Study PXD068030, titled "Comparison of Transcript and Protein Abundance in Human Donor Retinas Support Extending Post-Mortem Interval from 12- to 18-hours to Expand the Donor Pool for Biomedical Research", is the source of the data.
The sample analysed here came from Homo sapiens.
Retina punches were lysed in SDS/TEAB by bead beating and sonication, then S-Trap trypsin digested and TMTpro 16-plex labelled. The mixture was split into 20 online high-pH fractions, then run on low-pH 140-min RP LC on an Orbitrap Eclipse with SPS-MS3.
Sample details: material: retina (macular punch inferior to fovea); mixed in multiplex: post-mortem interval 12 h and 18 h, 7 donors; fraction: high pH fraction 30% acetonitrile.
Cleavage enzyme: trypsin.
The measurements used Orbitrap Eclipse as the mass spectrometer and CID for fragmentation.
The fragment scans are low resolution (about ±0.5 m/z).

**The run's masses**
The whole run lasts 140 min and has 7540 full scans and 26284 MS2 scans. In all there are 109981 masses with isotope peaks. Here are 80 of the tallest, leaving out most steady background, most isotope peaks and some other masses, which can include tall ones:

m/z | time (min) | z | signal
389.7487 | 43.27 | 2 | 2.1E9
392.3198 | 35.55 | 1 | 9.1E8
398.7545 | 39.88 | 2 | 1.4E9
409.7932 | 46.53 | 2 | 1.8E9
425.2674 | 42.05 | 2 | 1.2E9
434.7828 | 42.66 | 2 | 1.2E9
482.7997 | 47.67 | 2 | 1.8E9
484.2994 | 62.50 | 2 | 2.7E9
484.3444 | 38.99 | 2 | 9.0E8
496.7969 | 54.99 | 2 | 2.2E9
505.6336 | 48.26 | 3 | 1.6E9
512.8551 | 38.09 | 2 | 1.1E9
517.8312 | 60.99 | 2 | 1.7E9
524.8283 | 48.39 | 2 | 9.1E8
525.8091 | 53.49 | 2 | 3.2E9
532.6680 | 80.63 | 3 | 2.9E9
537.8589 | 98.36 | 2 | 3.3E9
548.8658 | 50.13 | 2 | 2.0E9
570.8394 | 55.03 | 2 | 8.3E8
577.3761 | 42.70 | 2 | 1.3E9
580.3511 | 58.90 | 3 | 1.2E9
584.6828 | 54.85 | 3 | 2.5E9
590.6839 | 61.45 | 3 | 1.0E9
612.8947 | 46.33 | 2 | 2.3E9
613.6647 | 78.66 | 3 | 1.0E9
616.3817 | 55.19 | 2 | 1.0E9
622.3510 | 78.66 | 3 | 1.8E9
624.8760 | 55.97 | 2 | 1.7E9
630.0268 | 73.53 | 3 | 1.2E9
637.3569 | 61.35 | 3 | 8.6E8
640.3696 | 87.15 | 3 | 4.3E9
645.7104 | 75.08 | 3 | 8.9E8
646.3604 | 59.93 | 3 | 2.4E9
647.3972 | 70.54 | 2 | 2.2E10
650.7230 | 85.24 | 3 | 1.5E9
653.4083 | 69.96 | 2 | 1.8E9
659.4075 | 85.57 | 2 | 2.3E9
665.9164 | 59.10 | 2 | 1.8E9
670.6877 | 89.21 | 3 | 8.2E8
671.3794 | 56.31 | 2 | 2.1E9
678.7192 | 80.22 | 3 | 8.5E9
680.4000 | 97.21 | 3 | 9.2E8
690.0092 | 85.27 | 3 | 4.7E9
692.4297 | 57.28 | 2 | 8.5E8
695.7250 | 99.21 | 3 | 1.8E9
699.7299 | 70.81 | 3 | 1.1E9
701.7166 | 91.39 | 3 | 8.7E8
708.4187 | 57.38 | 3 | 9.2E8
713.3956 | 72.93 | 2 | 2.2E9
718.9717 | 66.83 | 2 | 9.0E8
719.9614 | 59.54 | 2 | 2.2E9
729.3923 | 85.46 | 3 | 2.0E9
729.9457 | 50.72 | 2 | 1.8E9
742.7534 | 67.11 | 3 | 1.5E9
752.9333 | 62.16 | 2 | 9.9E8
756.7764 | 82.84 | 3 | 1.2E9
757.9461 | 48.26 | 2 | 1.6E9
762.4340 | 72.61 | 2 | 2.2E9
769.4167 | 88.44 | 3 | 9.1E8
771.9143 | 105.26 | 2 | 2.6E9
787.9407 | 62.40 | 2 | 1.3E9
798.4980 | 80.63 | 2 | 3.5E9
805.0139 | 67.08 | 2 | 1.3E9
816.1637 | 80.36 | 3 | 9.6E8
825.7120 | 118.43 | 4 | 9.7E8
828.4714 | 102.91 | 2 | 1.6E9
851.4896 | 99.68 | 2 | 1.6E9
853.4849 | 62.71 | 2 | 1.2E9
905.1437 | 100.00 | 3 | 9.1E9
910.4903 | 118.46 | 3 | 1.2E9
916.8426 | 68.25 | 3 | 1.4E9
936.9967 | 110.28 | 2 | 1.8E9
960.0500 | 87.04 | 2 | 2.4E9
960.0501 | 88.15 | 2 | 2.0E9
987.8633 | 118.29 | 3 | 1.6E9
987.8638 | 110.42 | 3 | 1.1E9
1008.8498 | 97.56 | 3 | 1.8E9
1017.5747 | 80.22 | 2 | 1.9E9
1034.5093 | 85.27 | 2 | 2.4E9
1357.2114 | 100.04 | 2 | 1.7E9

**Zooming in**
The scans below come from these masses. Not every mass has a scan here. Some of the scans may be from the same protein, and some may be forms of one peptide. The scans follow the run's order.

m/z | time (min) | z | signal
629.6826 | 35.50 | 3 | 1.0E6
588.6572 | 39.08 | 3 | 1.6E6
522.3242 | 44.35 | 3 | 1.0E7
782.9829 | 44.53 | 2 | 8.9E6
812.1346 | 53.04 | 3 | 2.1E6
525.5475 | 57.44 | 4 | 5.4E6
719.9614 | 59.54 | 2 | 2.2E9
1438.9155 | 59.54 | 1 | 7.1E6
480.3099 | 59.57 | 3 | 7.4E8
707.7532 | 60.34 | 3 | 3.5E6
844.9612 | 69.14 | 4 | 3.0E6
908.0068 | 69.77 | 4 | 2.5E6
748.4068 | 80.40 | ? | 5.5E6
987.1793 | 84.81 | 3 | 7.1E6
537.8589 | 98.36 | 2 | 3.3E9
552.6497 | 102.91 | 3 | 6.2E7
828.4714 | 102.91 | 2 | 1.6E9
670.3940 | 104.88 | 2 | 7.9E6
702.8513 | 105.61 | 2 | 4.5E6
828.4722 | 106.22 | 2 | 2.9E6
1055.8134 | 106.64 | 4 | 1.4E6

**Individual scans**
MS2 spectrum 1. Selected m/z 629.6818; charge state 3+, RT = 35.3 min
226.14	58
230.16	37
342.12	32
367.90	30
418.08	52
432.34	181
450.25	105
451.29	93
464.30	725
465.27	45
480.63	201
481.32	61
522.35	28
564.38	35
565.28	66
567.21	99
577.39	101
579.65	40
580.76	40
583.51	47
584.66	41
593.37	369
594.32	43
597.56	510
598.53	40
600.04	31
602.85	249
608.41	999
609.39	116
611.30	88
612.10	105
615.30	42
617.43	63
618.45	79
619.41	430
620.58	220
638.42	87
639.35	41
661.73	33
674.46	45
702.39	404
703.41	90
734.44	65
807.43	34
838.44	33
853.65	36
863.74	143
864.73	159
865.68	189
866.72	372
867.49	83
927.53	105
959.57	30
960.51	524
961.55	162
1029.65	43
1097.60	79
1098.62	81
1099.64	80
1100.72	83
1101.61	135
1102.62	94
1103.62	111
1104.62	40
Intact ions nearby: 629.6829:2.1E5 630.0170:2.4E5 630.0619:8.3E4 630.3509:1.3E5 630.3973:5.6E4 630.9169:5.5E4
Best candidate: [TMTpro]-LM[Oxidation]HPQPEDPAK[TMTpro]
Probability correct: 0.99
From: S-arrestin (SAG, P10523)
Annotated peaks: b5(2+) 464.30, y6 960.51, y3 619.41, b3 702.39, y8(2+) 593.37, y3 13C 620.58, y6(2+) 480.63, y5(2+) 432.34, y6 13C 961.55, b5 927.53, b7(2+) 577.39, y1 451.29, b3 13C 703.41, b2 565.28, y4 734.44, y1(2+) 226.14, y4(2+) 367.90, y2 522.35

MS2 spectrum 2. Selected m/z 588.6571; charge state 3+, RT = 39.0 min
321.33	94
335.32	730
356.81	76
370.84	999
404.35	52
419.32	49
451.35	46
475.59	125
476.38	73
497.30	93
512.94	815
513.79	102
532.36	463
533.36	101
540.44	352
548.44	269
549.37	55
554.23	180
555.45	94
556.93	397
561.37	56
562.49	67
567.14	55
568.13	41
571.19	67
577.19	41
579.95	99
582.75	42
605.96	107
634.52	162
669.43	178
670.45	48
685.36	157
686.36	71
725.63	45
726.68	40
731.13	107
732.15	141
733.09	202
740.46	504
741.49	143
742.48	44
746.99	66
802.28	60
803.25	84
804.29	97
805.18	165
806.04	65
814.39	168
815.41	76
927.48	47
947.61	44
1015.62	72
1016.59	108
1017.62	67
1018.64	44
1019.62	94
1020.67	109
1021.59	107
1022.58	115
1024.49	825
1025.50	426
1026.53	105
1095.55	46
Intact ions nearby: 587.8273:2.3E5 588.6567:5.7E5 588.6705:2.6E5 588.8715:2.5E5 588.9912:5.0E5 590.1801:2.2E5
Best candidate: [TMTpro]-VQHAPLEMGPQPR
Probability correct: 0.99
From: S-arrestin (SAG, P10523)
Annotated peaks: b4(2+) 370.84, y9 1024.49, y9(2+) 512.94, b3(2+) 335.32, b4 740.46, b2 532.36, y9 13C 1025.50, b7(2+) 540.44, y10(2+) 548.44, y5 554.23, b3 669.43, y7 814.39, b9(2+) 634.52, y6 685.36, b4 13C 741.49, b8(2+) 605.96, b2 13C 533.36, y4 497.30, y7 13C 815.41, y6 13C 686.36, b11(2+) 746.99, b1 404.35, b5(2+) 419.32, b3 13C 670.45, y8 927.48, y10 1095.55

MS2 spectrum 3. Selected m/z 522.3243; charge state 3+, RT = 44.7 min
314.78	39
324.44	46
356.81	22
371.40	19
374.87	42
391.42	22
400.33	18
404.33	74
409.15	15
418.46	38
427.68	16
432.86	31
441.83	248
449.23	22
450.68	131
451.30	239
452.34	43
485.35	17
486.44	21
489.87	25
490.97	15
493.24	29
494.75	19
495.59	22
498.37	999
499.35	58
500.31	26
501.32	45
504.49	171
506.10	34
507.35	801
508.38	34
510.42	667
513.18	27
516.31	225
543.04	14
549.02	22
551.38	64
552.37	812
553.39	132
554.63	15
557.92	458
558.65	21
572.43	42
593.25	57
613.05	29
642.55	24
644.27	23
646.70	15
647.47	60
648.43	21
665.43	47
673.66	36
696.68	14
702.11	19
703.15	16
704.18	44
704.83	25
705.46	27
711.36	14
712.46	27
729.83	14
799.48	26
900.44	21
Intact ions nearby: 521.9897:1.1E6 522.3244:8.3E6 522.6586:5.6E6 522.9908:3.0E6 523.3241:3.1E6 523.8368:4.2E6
Best candidate: [TMTpro]-VPPNSTLTK[TMTpro]
Probability correct: 0.99
From: S-arrestin (SAG, P10523)
Annotated peaks: b7-H2O(2+) 498.37, y2 552.37, b7(2+) 507.35, b8(2+) 557.92, b6-H2O(2+) 441.83, y1 451.30, p-H2O(3+) 516.31, y2 13C 553.39, b6(2+) 450.68, b1 404.33, y3-H2O 647.47, y3 665.43, b2 501.32, y1 13C 452.34, b4 712.46, b5 799.48, b6 900.44

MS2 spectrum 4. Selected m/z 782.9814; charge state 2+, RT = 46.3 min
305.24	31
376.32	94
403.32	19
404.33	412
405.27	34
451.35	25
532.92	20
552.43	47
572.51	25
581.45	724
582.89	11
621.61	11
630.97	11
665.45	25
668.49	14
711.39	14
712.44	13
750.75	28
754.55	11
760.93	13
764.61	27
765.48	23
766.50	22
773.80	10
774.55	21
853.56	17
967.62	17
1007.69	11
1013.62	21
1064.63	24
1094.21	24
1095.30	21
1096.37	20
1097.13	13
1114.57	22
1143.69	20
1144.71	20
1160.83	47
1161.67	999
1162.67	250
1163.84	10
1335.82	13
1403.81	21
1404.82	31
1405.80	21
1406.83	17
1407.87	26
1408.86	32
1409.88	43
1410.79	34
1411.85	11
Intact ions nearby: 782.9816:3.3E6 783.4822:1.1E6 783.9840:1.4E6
The same neutral mass as scan 3, in a different charge state, but 2 min later. Recurring here: scan 3's b1, y1, y2 and y3.
Best candidate: [TMTpro]-VPPNSTLTK[TMTpro]
Probability correct: 0.99
From: S-arrestin (SAG, P10523)
Annotated peaks: y8 1161.67, y8(2+) 581.45, b1 404.33, y8 13C 1162.67, a1 376.32, y2 552.43, b1 13C 405.27, y1 451.35, y8-H2O(2+) 572.51, y3 665.45, y7 1064.63, b8 1114.57, b7 1013.62, y8-H2O 1143.69

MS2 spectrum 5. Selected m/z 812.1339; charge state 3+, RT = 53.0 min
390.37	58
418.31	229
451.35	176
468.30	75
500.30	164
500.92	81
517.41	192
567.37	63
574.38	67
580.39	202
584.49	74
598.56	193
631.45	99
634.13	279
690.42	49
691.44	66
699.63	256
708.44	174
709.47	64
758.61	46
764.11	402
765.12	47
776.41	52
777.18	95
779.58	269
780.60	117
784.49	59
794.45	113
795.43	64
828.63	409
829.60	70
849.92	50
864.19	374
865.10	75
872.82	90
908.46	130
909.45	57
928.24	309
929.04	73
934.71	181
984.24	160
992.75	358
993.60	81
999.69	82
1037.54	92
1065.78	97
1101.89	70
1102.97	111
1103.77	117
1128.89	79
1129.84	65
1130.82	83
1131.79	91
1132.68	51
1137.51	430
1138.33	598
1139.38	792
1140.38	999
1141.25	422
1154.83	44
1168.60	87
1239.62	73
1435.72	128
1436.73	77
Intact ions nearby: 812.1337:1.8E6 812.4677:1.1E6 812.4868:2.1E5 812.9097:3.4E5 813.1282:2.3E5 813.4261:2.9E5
Best candidate: [TMTpro]-YVK[TMTpro]PVAMEEAQEK[TMTpro]
Probability correct: 0.99
From: S-arrestin (SAG, P10523)
Annotated peaks: b9(2+) 828.63, b8(2+) 764.11, b10(2+) 864.19, b12(2+) 992.75, b11(2+) 928.24, b6(2+) 634.13, y4 779.58, b7(2+) 699.63, y2 580.39, b5(2+) 598.56, y11(2+) 934.71, y1 451.35, y3 708.44, b3(2+) 500.30, y12(2+) 984.24, y5 908.46, y10 1435.72, y4 13C 780.60, y6 1037.54, y7 1168.60, b3 999.69, y10 13C 1436.73, b1 468.30, y8 1239.62, y3-NH3 691.44, b2 567.37, y4(2+) 390.37, y5 13C 909.45

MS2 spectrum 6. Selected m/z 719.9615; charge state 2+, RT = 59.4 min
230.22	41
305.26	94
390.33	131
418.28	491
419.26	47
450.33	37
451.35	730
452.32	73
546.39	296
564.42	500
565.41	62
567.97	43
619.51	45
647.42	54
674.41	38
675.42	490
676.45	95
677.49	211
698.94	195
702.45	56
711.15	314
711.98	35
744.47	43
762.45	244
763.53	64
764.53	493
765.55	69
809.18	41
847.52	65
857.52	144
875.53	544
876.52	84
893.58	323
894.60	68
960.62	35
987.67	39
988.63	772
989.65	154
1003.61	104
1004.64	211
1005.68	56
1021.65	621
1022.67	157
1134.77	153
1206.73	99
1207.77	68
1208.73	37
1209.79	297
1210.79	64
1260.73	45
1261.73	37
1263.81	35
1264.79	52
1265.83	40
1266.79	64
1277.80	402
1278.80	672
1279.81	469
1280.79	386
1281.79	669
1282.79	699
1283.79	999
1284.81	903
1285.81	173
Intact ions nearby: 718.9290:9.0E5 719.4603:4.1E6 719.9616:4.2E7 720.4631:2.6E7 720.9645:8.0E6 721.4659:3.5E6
Best candidate: [TMTpro]-LQESLLK[TMTpro]
Probability correct: 0.95
From: S-arrestin (SAG, P10523) (or a close relative)
Annotated peaks: b6 988.63, y1 451.35, y6 1021.65, b5 875.53, y2 564.42, y4 764.53, b1 418.28, b3 675.42, y5 893.58, p-H2O(2+) 711.15, b2 546.39, b4 762.45, y6-NH3 1004.64, y3 677.49, y6 13C 1022.67, b6 13C 989.65, b5-H2O 857.52, a1 390.33, y6-H2O 1003.61, b3 13C 676.45, y1 13C 452.32, y4 13C 765.55, y5 13C 894.60, a5 847.52, b4 13C 763.53, y2 13C 565.41, y6-NH3 13C 1005.68, a3 647.42, b1 13C 419.26, b4-H2O 744.47, a6 960.62

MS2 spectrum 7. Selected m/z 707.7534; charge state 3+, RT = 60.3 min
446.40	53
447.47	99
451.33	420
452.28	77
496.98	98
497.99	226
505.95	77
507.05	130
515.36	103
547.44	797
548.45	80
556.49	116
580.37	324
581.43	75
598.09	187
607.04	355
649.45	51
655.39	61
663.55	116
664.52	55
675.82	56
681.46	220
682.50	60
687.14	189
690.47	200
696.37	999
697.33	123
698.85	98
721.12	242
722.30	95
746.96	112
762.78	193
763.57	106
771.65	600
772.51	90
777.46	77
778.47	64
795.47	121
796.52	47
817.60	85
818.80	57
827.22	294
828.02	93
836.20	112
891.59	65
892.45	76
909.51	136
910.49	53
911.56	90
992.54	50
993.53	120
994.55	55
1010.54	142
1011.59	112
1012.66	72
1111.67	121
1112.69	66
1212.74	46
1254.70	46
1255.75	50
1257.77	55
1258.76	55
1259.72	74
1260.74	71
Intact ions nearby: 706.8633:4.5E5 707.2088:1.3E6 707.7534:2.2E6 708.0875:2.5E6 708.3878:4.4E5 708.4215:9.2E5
Best candidate: [TMTpro]-PIPVTVTVTNNTEK[TMTpro]
Probability correct: 0.99
From: S-arrestin (SAG, P10523)
Annotated peaks: b8-H2O(2+) 547.44, b12(2+) 771.65, y1 451.33, b9(2+) 607.04, y2 580.37, b13-H2O(2+) 827.22, b11(2+) 721.12, b7-H2O(2+) 497.99, y3 681.46, b9-H2O(2+) 598.09, y6 1010.54, y5 909.51, b7(2+) 507.05, b8 1111.67, y4 795.47, y6-NH3 993.53, b8(2+) 556.49, y6 13C 1011.59, b13(2+) 836.20, b2 515.36, b6 911.56, y1 13C 452.28, y4-H2O 777.46, y6(2+) 505.95, y5-NH3 892.45, y2 13C 581.43, b7 1012.66, b8 13C 1112.69, y5-H2O 891.59, y3 13C 682.50, y6-NH3 13C 994.55, y5 13C 910.49, y6-H2O 992.54, y4 13C 796.52, b9 1212.74

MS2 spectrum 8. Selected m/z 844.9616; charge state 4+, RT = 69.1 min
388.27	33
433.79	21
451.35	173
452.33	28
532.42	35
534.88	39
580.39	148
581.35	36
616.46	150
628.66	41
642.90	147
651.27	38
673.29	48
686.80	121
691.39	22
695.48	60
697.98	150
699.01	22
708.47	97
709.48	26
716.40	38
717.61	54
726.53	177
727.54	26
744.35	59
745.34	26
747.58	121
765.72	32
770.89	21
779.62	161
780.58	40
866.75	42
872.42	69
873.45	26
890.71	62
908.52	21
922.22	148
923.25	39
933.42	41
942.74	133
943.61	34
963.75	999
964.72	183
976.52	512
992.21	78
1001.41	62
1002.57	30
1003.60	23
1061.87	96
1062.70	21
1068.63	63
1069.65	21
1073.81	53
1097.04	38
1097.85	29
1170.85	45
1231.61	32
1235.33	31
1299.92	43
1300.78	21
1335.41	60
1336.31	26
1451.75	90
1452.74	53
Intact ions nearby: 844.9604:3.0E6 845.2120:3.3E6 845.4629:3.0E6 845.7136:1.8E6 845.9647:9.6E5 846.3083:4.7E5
Compared with scan 5, this peptide measures about 942.44 Da heavier. The peaks in common include scan 5's y1, y2, y3 and y5. Moved by the same mass, divided by the ion's charge: that scan's b7(2+) to 1170.85 (b15(2+) here), b8(2+) to 1235.33 (b16(2+) here), b10(2+) to 1335.41 (b18(2+) here).
Best candidate: [TMTpro]-VVLYSSDYYVK[TMTpro]PVAM[Oxidation]EEAQEK[TMTpro]
Probability correct: 0.98
From: S-arrestin (SAG, P10523)
Annotated peaks: b11(2+) 963.75, b20(3+) 976.52, y10(2+) 726.53, y1 451.35, b4 or y4 779.62, b3 616.46, b9(2+) 697.98, y2 580.39, y11(2+) 942.74, b10(2+) 747.58, y3 708.47, b13(2+) 1061.87, y10 1451.75, b7 1068.63, b18(2+) 1335.41, y13(2+) 1073.81, y10 13C 1452.74, b15(2+) 1170.85, y2 13C 581.35, b8 1231.61, b16(2+) 1235.33, y1 13C 452.33, y3 13C 709.48, y3-NH3 691.39, b7 13C 1069.65, y5 908.52

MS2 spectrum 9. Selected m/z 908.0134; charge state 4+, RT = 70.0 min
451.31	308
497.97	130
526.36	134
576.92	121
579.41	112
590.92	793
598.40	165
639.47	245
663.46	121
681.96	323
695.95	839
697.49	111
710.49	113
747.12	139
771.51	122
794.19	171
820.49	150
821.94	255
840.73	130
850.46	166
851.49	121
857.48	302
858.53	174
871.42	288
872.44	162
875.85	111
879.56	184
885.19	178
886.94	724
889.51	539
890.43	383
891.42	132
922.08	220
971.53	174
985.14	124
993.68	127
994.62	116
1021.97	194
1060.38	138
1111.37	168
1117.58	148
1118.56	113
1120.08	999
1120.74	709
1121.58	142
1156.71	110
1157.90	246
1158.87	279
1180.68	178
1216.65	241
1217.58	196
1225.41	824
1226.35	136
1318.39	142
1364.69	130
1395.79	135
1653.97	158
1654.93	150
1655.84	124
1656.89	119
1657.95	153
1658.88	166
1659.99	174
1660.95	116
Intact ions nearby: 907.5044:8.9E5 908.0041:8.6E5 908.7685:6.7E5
Best candidate: [TMTpro]-EIYFHGEPIPVTVTVTNNTEK[TMTpro]TVK[TMTpro]
Probability correct: 0.99
From: S-arrestin (SAG, P10523)
Annotated peaks: y15(2+) 1120.08, b9(2+) 695.95, y17(2+) 1225.41, b7(2+) 590.92, y13(3+) 681.96, y1 451.31, b4 857.48, b18(2+) 1158.87, y9(2+) 821.94, b8(2+) 639.47, y11(2+) 922.08, b13-H2O(2+) 885.19, b7 1180.68, b4 13C 858.53, y12(2+) 971.53, b11(2+) 794.19, y19(2+) 1318.39, b6(2+) 526.36, b5(2+) 497.97, b15-H2O(2+) 985.14, y8(2+) 771.51, b3 710.49

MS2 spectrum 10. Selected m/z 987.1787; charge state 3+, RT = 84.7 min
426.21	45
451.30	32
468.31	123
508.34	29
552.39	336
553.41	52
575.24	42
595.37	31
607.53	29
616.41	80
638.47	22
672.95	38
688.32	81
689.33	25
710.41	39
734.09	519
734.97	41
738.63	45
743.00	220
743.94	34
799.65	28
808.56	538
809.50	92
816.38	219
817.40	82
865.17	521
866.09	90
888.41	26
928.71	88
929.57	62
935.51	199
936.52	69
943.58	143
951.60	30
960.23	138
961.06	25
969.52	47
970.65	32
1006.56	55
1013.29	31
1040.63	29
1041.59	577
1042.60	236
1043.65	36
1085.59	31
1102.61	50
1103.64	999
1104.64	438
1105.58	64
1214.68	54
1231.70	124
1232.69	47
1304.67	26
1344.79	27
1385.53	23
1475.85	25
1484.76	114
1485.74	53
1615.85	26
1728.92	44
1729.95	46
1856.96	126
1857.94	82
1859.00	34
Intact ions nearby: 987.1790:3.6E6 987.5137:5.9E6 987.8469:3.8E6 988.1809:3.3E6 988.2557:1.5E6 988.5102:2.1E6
Best candidate: [TMTpro]-TFPDYLPC[Carbamidomethyl]SVMLQPAPQDSGK[TMTpro]
Probability correct: 0.99
From: S-arrestin (SAG, P10523)
Annotated peaks: y8 1103.64, b6 1041.59, b11(2+) 808.56, b12(2+) 865.17, b10-H2O(2+) 734.09, y8 13C 1104.64, y8(2+) 552.39, b6 13C 1042.60, b10(2+) 743.00, y6 935.51, y15(2+) 960.23, b13 1856.96, y9 1231.70, y6(2+) 468.31, b10 1484.76, b13(2+) or b5 928.71, b13 13C 1857.94, y9(2+) 616.41, y6 13C 936.52, y7 1006.56, y9-NH3 1214.68, b10 13C 1485.74, y9 13C 1232.69, b12 13C 1729.95, y11(2+) 738.63, b12 1728.92, y4 710.41, y10(2+) 672.95, y1 451.30, y8-H2O 1085.59, b15(2+) 1013.29, y3 595.37, y2 508.34, y10 1344.79, b11 1615.85, y11 1475.85

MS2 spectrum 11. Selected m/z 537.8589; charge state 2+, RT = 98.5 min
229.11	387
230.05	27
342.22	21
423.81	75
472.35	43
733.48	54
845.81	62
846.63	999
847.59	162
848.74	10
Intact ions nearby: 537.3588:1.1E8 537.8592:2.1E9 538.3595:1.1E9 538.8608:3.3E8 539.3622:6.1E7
Best candidate: [TMTpro]-TLTLLPL
Probability correct: 0.75
From: S-arrestin (SAG, P10523) (or a close relative), if the peptide is right
Annotated peaks: b5 846.63, y2 229.11, b5 13C 847.59, b4 733.48, y3 342.22

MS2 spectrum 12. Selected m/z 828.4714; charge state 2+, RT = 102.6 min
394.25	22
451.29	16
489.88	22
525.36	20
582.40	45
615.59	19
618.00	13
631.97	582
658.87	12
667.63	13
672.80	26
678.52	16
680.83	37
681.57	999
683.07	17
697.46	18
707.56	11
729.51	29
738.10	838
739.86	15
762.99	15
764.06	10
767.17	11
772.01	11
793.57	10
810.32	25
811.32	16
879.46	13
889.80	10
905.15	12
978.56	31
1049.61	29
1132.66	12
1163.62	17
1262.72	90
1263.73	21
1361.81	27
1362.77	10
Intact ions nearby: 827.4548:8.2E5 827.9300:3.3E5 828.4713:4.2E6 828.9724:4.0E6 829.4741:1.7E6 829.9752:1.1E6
Best candidate: [TMTpro]-AFVEQVANVVLY
Probability correct: 0.90
From: S-arrestin (SAG, P10523)
Annotated peaks: b9 1262.72, b6 978.56, b7 1049.61, b10 1361.81, y3 394.25, b8 1163.62, b10 13C 1362.77

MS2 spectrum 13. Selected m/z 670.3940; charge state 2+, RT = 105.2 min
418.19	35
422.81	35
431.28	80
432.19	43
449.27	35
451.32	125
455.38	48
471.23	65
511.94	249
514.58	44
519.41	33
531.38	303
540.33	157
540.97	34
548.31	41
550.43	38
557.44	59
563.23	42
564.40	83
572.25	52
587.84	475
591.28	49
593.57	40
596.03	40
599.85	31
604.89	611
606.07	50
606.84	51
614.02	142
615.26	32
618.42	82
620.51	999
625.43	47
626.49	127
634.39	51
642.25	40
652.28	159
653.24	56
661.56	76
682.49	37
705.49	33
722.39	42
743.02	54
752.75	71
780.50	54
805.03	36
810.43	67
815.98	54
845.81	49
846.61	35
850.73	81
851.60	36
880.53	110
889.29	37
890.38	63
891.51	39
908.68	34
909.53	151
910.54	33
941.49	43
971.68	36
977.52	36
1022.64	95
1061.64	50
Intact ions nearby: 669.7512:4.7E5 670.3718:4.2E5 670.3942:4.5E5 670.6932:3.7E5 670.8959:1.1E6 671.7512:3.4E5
Best candidate: [TMTpro]-LTVSGFLGEL
Probability correct: 0.85
From: S-arrestin (SAG, P10523)
Annotated peaks: b6 909.53, b7 1022.64, b3 618.42, y4 431.28, b8-H2O 1061.64, y7 722.39, b1 418.19, b6 13C 910.54, b4 705.49, b2 519.41

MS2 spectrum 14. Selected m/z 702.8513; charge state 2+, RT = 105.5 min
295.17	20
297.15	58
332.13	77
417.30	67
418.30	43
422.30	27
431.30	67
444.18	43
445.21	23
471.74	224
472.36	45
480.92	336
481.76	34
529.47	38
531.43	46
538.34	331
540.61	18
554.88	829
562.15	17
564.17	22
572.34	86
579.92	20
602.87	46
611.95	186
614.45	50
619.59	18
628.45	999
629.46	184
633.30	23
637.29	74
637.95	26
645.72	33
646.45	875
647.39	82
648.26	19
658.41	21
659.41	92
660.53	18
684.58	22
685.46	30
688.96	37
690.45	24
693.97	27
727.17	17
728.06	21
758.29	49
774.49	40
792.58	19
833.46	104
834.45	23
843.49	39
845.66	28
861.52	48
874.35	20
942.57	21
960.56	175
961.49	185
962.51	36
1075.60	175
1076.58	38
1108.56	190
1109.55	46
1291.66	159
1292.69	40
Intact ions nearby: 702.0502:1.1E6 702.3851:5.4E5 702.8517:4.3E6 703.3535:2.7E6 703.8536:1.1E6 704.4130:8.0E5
Best candidate: [TMTpro]-AEAAWQFFM
Probability correct: 0.98
From: S-arrestin (SAG, P10523)
Annotated peaks: b7 1108.56, b6 961.49, b5 833.46, y4 572.34, b4 647.39, y2 297.15, y5 758.29, b7 13C 1109.55, y3 444.18, b6 13C 962.51, p-H2O(2+) 693.97, b5 13C 834.45, b4 13C 648.26

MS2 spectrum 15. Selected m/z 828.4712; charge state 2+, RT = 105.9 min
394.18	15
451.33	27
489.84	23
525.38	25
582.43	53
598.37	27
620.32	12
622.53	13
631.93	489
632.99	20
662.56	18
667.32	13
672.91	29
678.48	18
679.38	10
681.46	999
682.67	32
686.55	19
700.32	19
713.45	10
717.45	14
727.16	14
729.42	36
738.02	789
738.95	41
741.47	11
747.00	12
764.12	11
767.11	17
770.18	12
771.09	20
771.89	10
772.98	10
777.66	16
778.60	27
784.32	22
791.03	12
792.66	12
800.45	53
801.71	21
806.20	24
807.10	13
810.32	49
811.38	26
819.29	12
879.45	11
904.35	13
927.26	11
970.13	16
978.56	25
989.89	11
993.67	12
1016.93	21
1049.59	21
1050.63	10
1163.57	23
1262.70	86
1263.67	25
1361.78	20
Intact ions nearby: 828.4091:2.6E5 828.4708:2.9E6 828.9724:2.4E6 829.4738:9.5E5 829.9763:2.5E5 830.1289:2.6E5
Same precursor as scan 12, but 3 min later. Recurring here: that scan's b6, b7, b8, b9 and b10.
Best candidate: [TMTpro]-AFVEQVANVVLY
Probability correct: 0.90
From: S-arrestin (SAG, P10523)
Annotated peaks: b9 1262.70, b6 978.56, b8 1163.57, b7 1049.59, b10 1361.78, b7 13C 1050.63

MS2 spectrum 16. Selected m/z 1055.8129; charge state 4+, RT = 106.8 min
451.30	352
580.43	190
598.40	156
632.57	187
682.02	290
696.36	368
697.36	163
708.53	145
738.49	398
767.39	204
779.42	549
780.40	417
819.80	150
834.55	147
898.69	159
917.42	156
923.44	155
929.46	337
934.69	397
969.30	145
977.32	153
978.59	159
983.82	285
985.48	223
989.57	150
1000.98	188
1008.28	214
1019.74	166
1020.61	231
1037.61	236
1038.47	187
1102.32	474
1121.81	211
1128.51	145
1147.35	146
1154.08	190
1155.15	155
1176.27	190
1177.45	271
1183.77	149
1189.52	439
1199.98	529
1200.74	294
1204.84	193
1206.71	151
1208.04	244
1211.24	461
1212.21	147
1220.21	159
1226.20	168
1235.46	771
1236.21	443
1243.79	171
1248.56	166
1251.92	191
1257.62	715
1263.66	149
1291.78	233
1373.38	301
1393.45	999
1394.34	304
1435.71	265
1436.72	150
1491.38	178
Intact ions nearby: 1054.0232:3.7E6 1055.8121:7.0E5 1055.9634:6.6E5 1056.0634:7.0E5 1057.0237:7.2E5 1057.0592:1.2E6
Compared with scan 5, this peptide measures about 1785.84 Da heavier. Shared peaks include scan 5's y1, y2, y3, y4, y6, y10 and y11(2+). Shifted by that mass, divided by the ion's charge: that scan's b3(2+) to 1393.45 (b19(2+) here), b5(2+) to 1491.38 (b21(2+) here).
Best candidate: [TMTpro]-AFVEQVAN[Deamidated]VVLYSSDYYVK[TMTpro]PVAMEEAQEK[TMTpro]
Probability correct: 0.85
Lower-ranked matches: [TMTpro]-AFVEQ[Deamidated]VANVVLYSSDYYVK[TMTpro]PVAMEEAQEK[TMTpro], probability 0.05
Too few site-determining ions to place the modification firmly.
From: S-arrestin (SAG, P10523)
Annotated peaks, taking the likeliest candidate: b19(2+) 1393.45, y4 779.42, y11(2+) 934.69, y1 451.30, y18(2+) 1373.38, b18(2+) 1177.45, y10 1435.71, y6 1037.61, y17(2+) 1291.78, y15(2+) 1204.84, y2 580.43, y6 13C 1038.47, b21(2+) 1491.38, y16(2+) 1248.56, b6 978.59, y10 13C 1436.72, b9 1263.66, y14(2+) 1147.35, y3 708.53

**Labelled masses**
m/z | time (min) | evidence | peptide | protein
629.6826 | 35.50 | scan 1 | [TMTpro]-LM[Oxidation]HPQPEDPAK[TMTpro] | SAG
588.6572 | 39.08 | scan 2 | [TMTpro]-VQHAPLEMGPQPR | SAG
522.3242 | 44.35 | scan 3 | [TMTpro]-VPPNSTLTK[TMTpro] | SAG
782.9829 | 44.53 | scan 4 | [TMTpro]-VPPNSTLTK[TMTpro] | SAG
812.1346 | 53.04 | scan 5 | [TMTpro]-YVK[TMTpro]PVAMEEAQEK[TMTpro] | SAG
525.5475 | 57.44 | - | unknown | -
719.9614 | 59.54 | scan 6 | [TMTpro]-LQESLLK[TMTpro] | SAG (or a close relative)
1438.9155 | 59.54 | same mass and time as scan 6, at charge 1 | [TMTpro]-LQESLLK[TMTpro] | SAG (or a close relative)
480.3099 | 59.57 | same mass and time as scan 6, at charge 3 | [TMTpro]-LQESLLK[TMTpro] | SAG (or a close relative)
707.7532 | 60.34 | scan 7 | [TMTpro]-PIPVTVTVTNNTEK[TMTpro] | SAG
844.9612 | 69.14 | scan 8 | [TMTpro]-VVLYSSDYYVK[TMTpro]PVAM[Oxidation]EEAQEK[TMTpro] | SAG
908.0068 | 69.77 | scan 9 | [TMTpro]-EIYFHGEPIPVTVTVTNNTEK[TMTpro]TVK[TMTpro] | SAG
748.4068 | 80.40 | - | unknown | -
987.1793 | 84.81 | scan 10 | [TMTpro]-TFPDYLPC[Carbamidomethyl]SVMLQPAPQDSGK[TMTpro] | SAG
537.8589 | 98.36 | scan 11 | [TMTpro]-TLTLLPL (uncertain) | SAG (or a close relative), if the peptide is right
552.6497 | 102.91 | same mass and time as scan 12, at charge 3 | [TMTpro]-AFVEQVANVVLY | SAG
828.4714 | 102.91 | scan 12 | [TMTpro]-AFVEQVANVVLY | SAG
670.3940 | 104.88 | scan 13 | [TMTpro]-LTVSGFLGEL | SAG
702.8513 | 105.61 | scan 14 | [TMTpro]-AEAAWQFFM | SAG
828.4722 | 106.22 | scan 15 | [TMTpro]-AFVEQVANVVLY | SAG
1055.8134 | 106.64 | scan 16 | [TMTpro]-AFVEQVAN[Deamidated]VVLYSSDYYVK[TMTpro]PVAMEEAQEK[TMTpro] (site uncertain) | SAG

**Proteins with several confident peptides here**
- Scans 1, 2, 3, 4, 5, 6, 7, 8, 9, 10, 12, 13, 14, 15 and 16: 13 peptides of S-arrestin (SAG, P10523). These scans cover residues 107-113, 125-145, 181-202, 216-239, 243-280, 337-346 and 359-369 of its 405 residues. 1 of the peptides could also come from a close relative. Scan 11 may belong here too.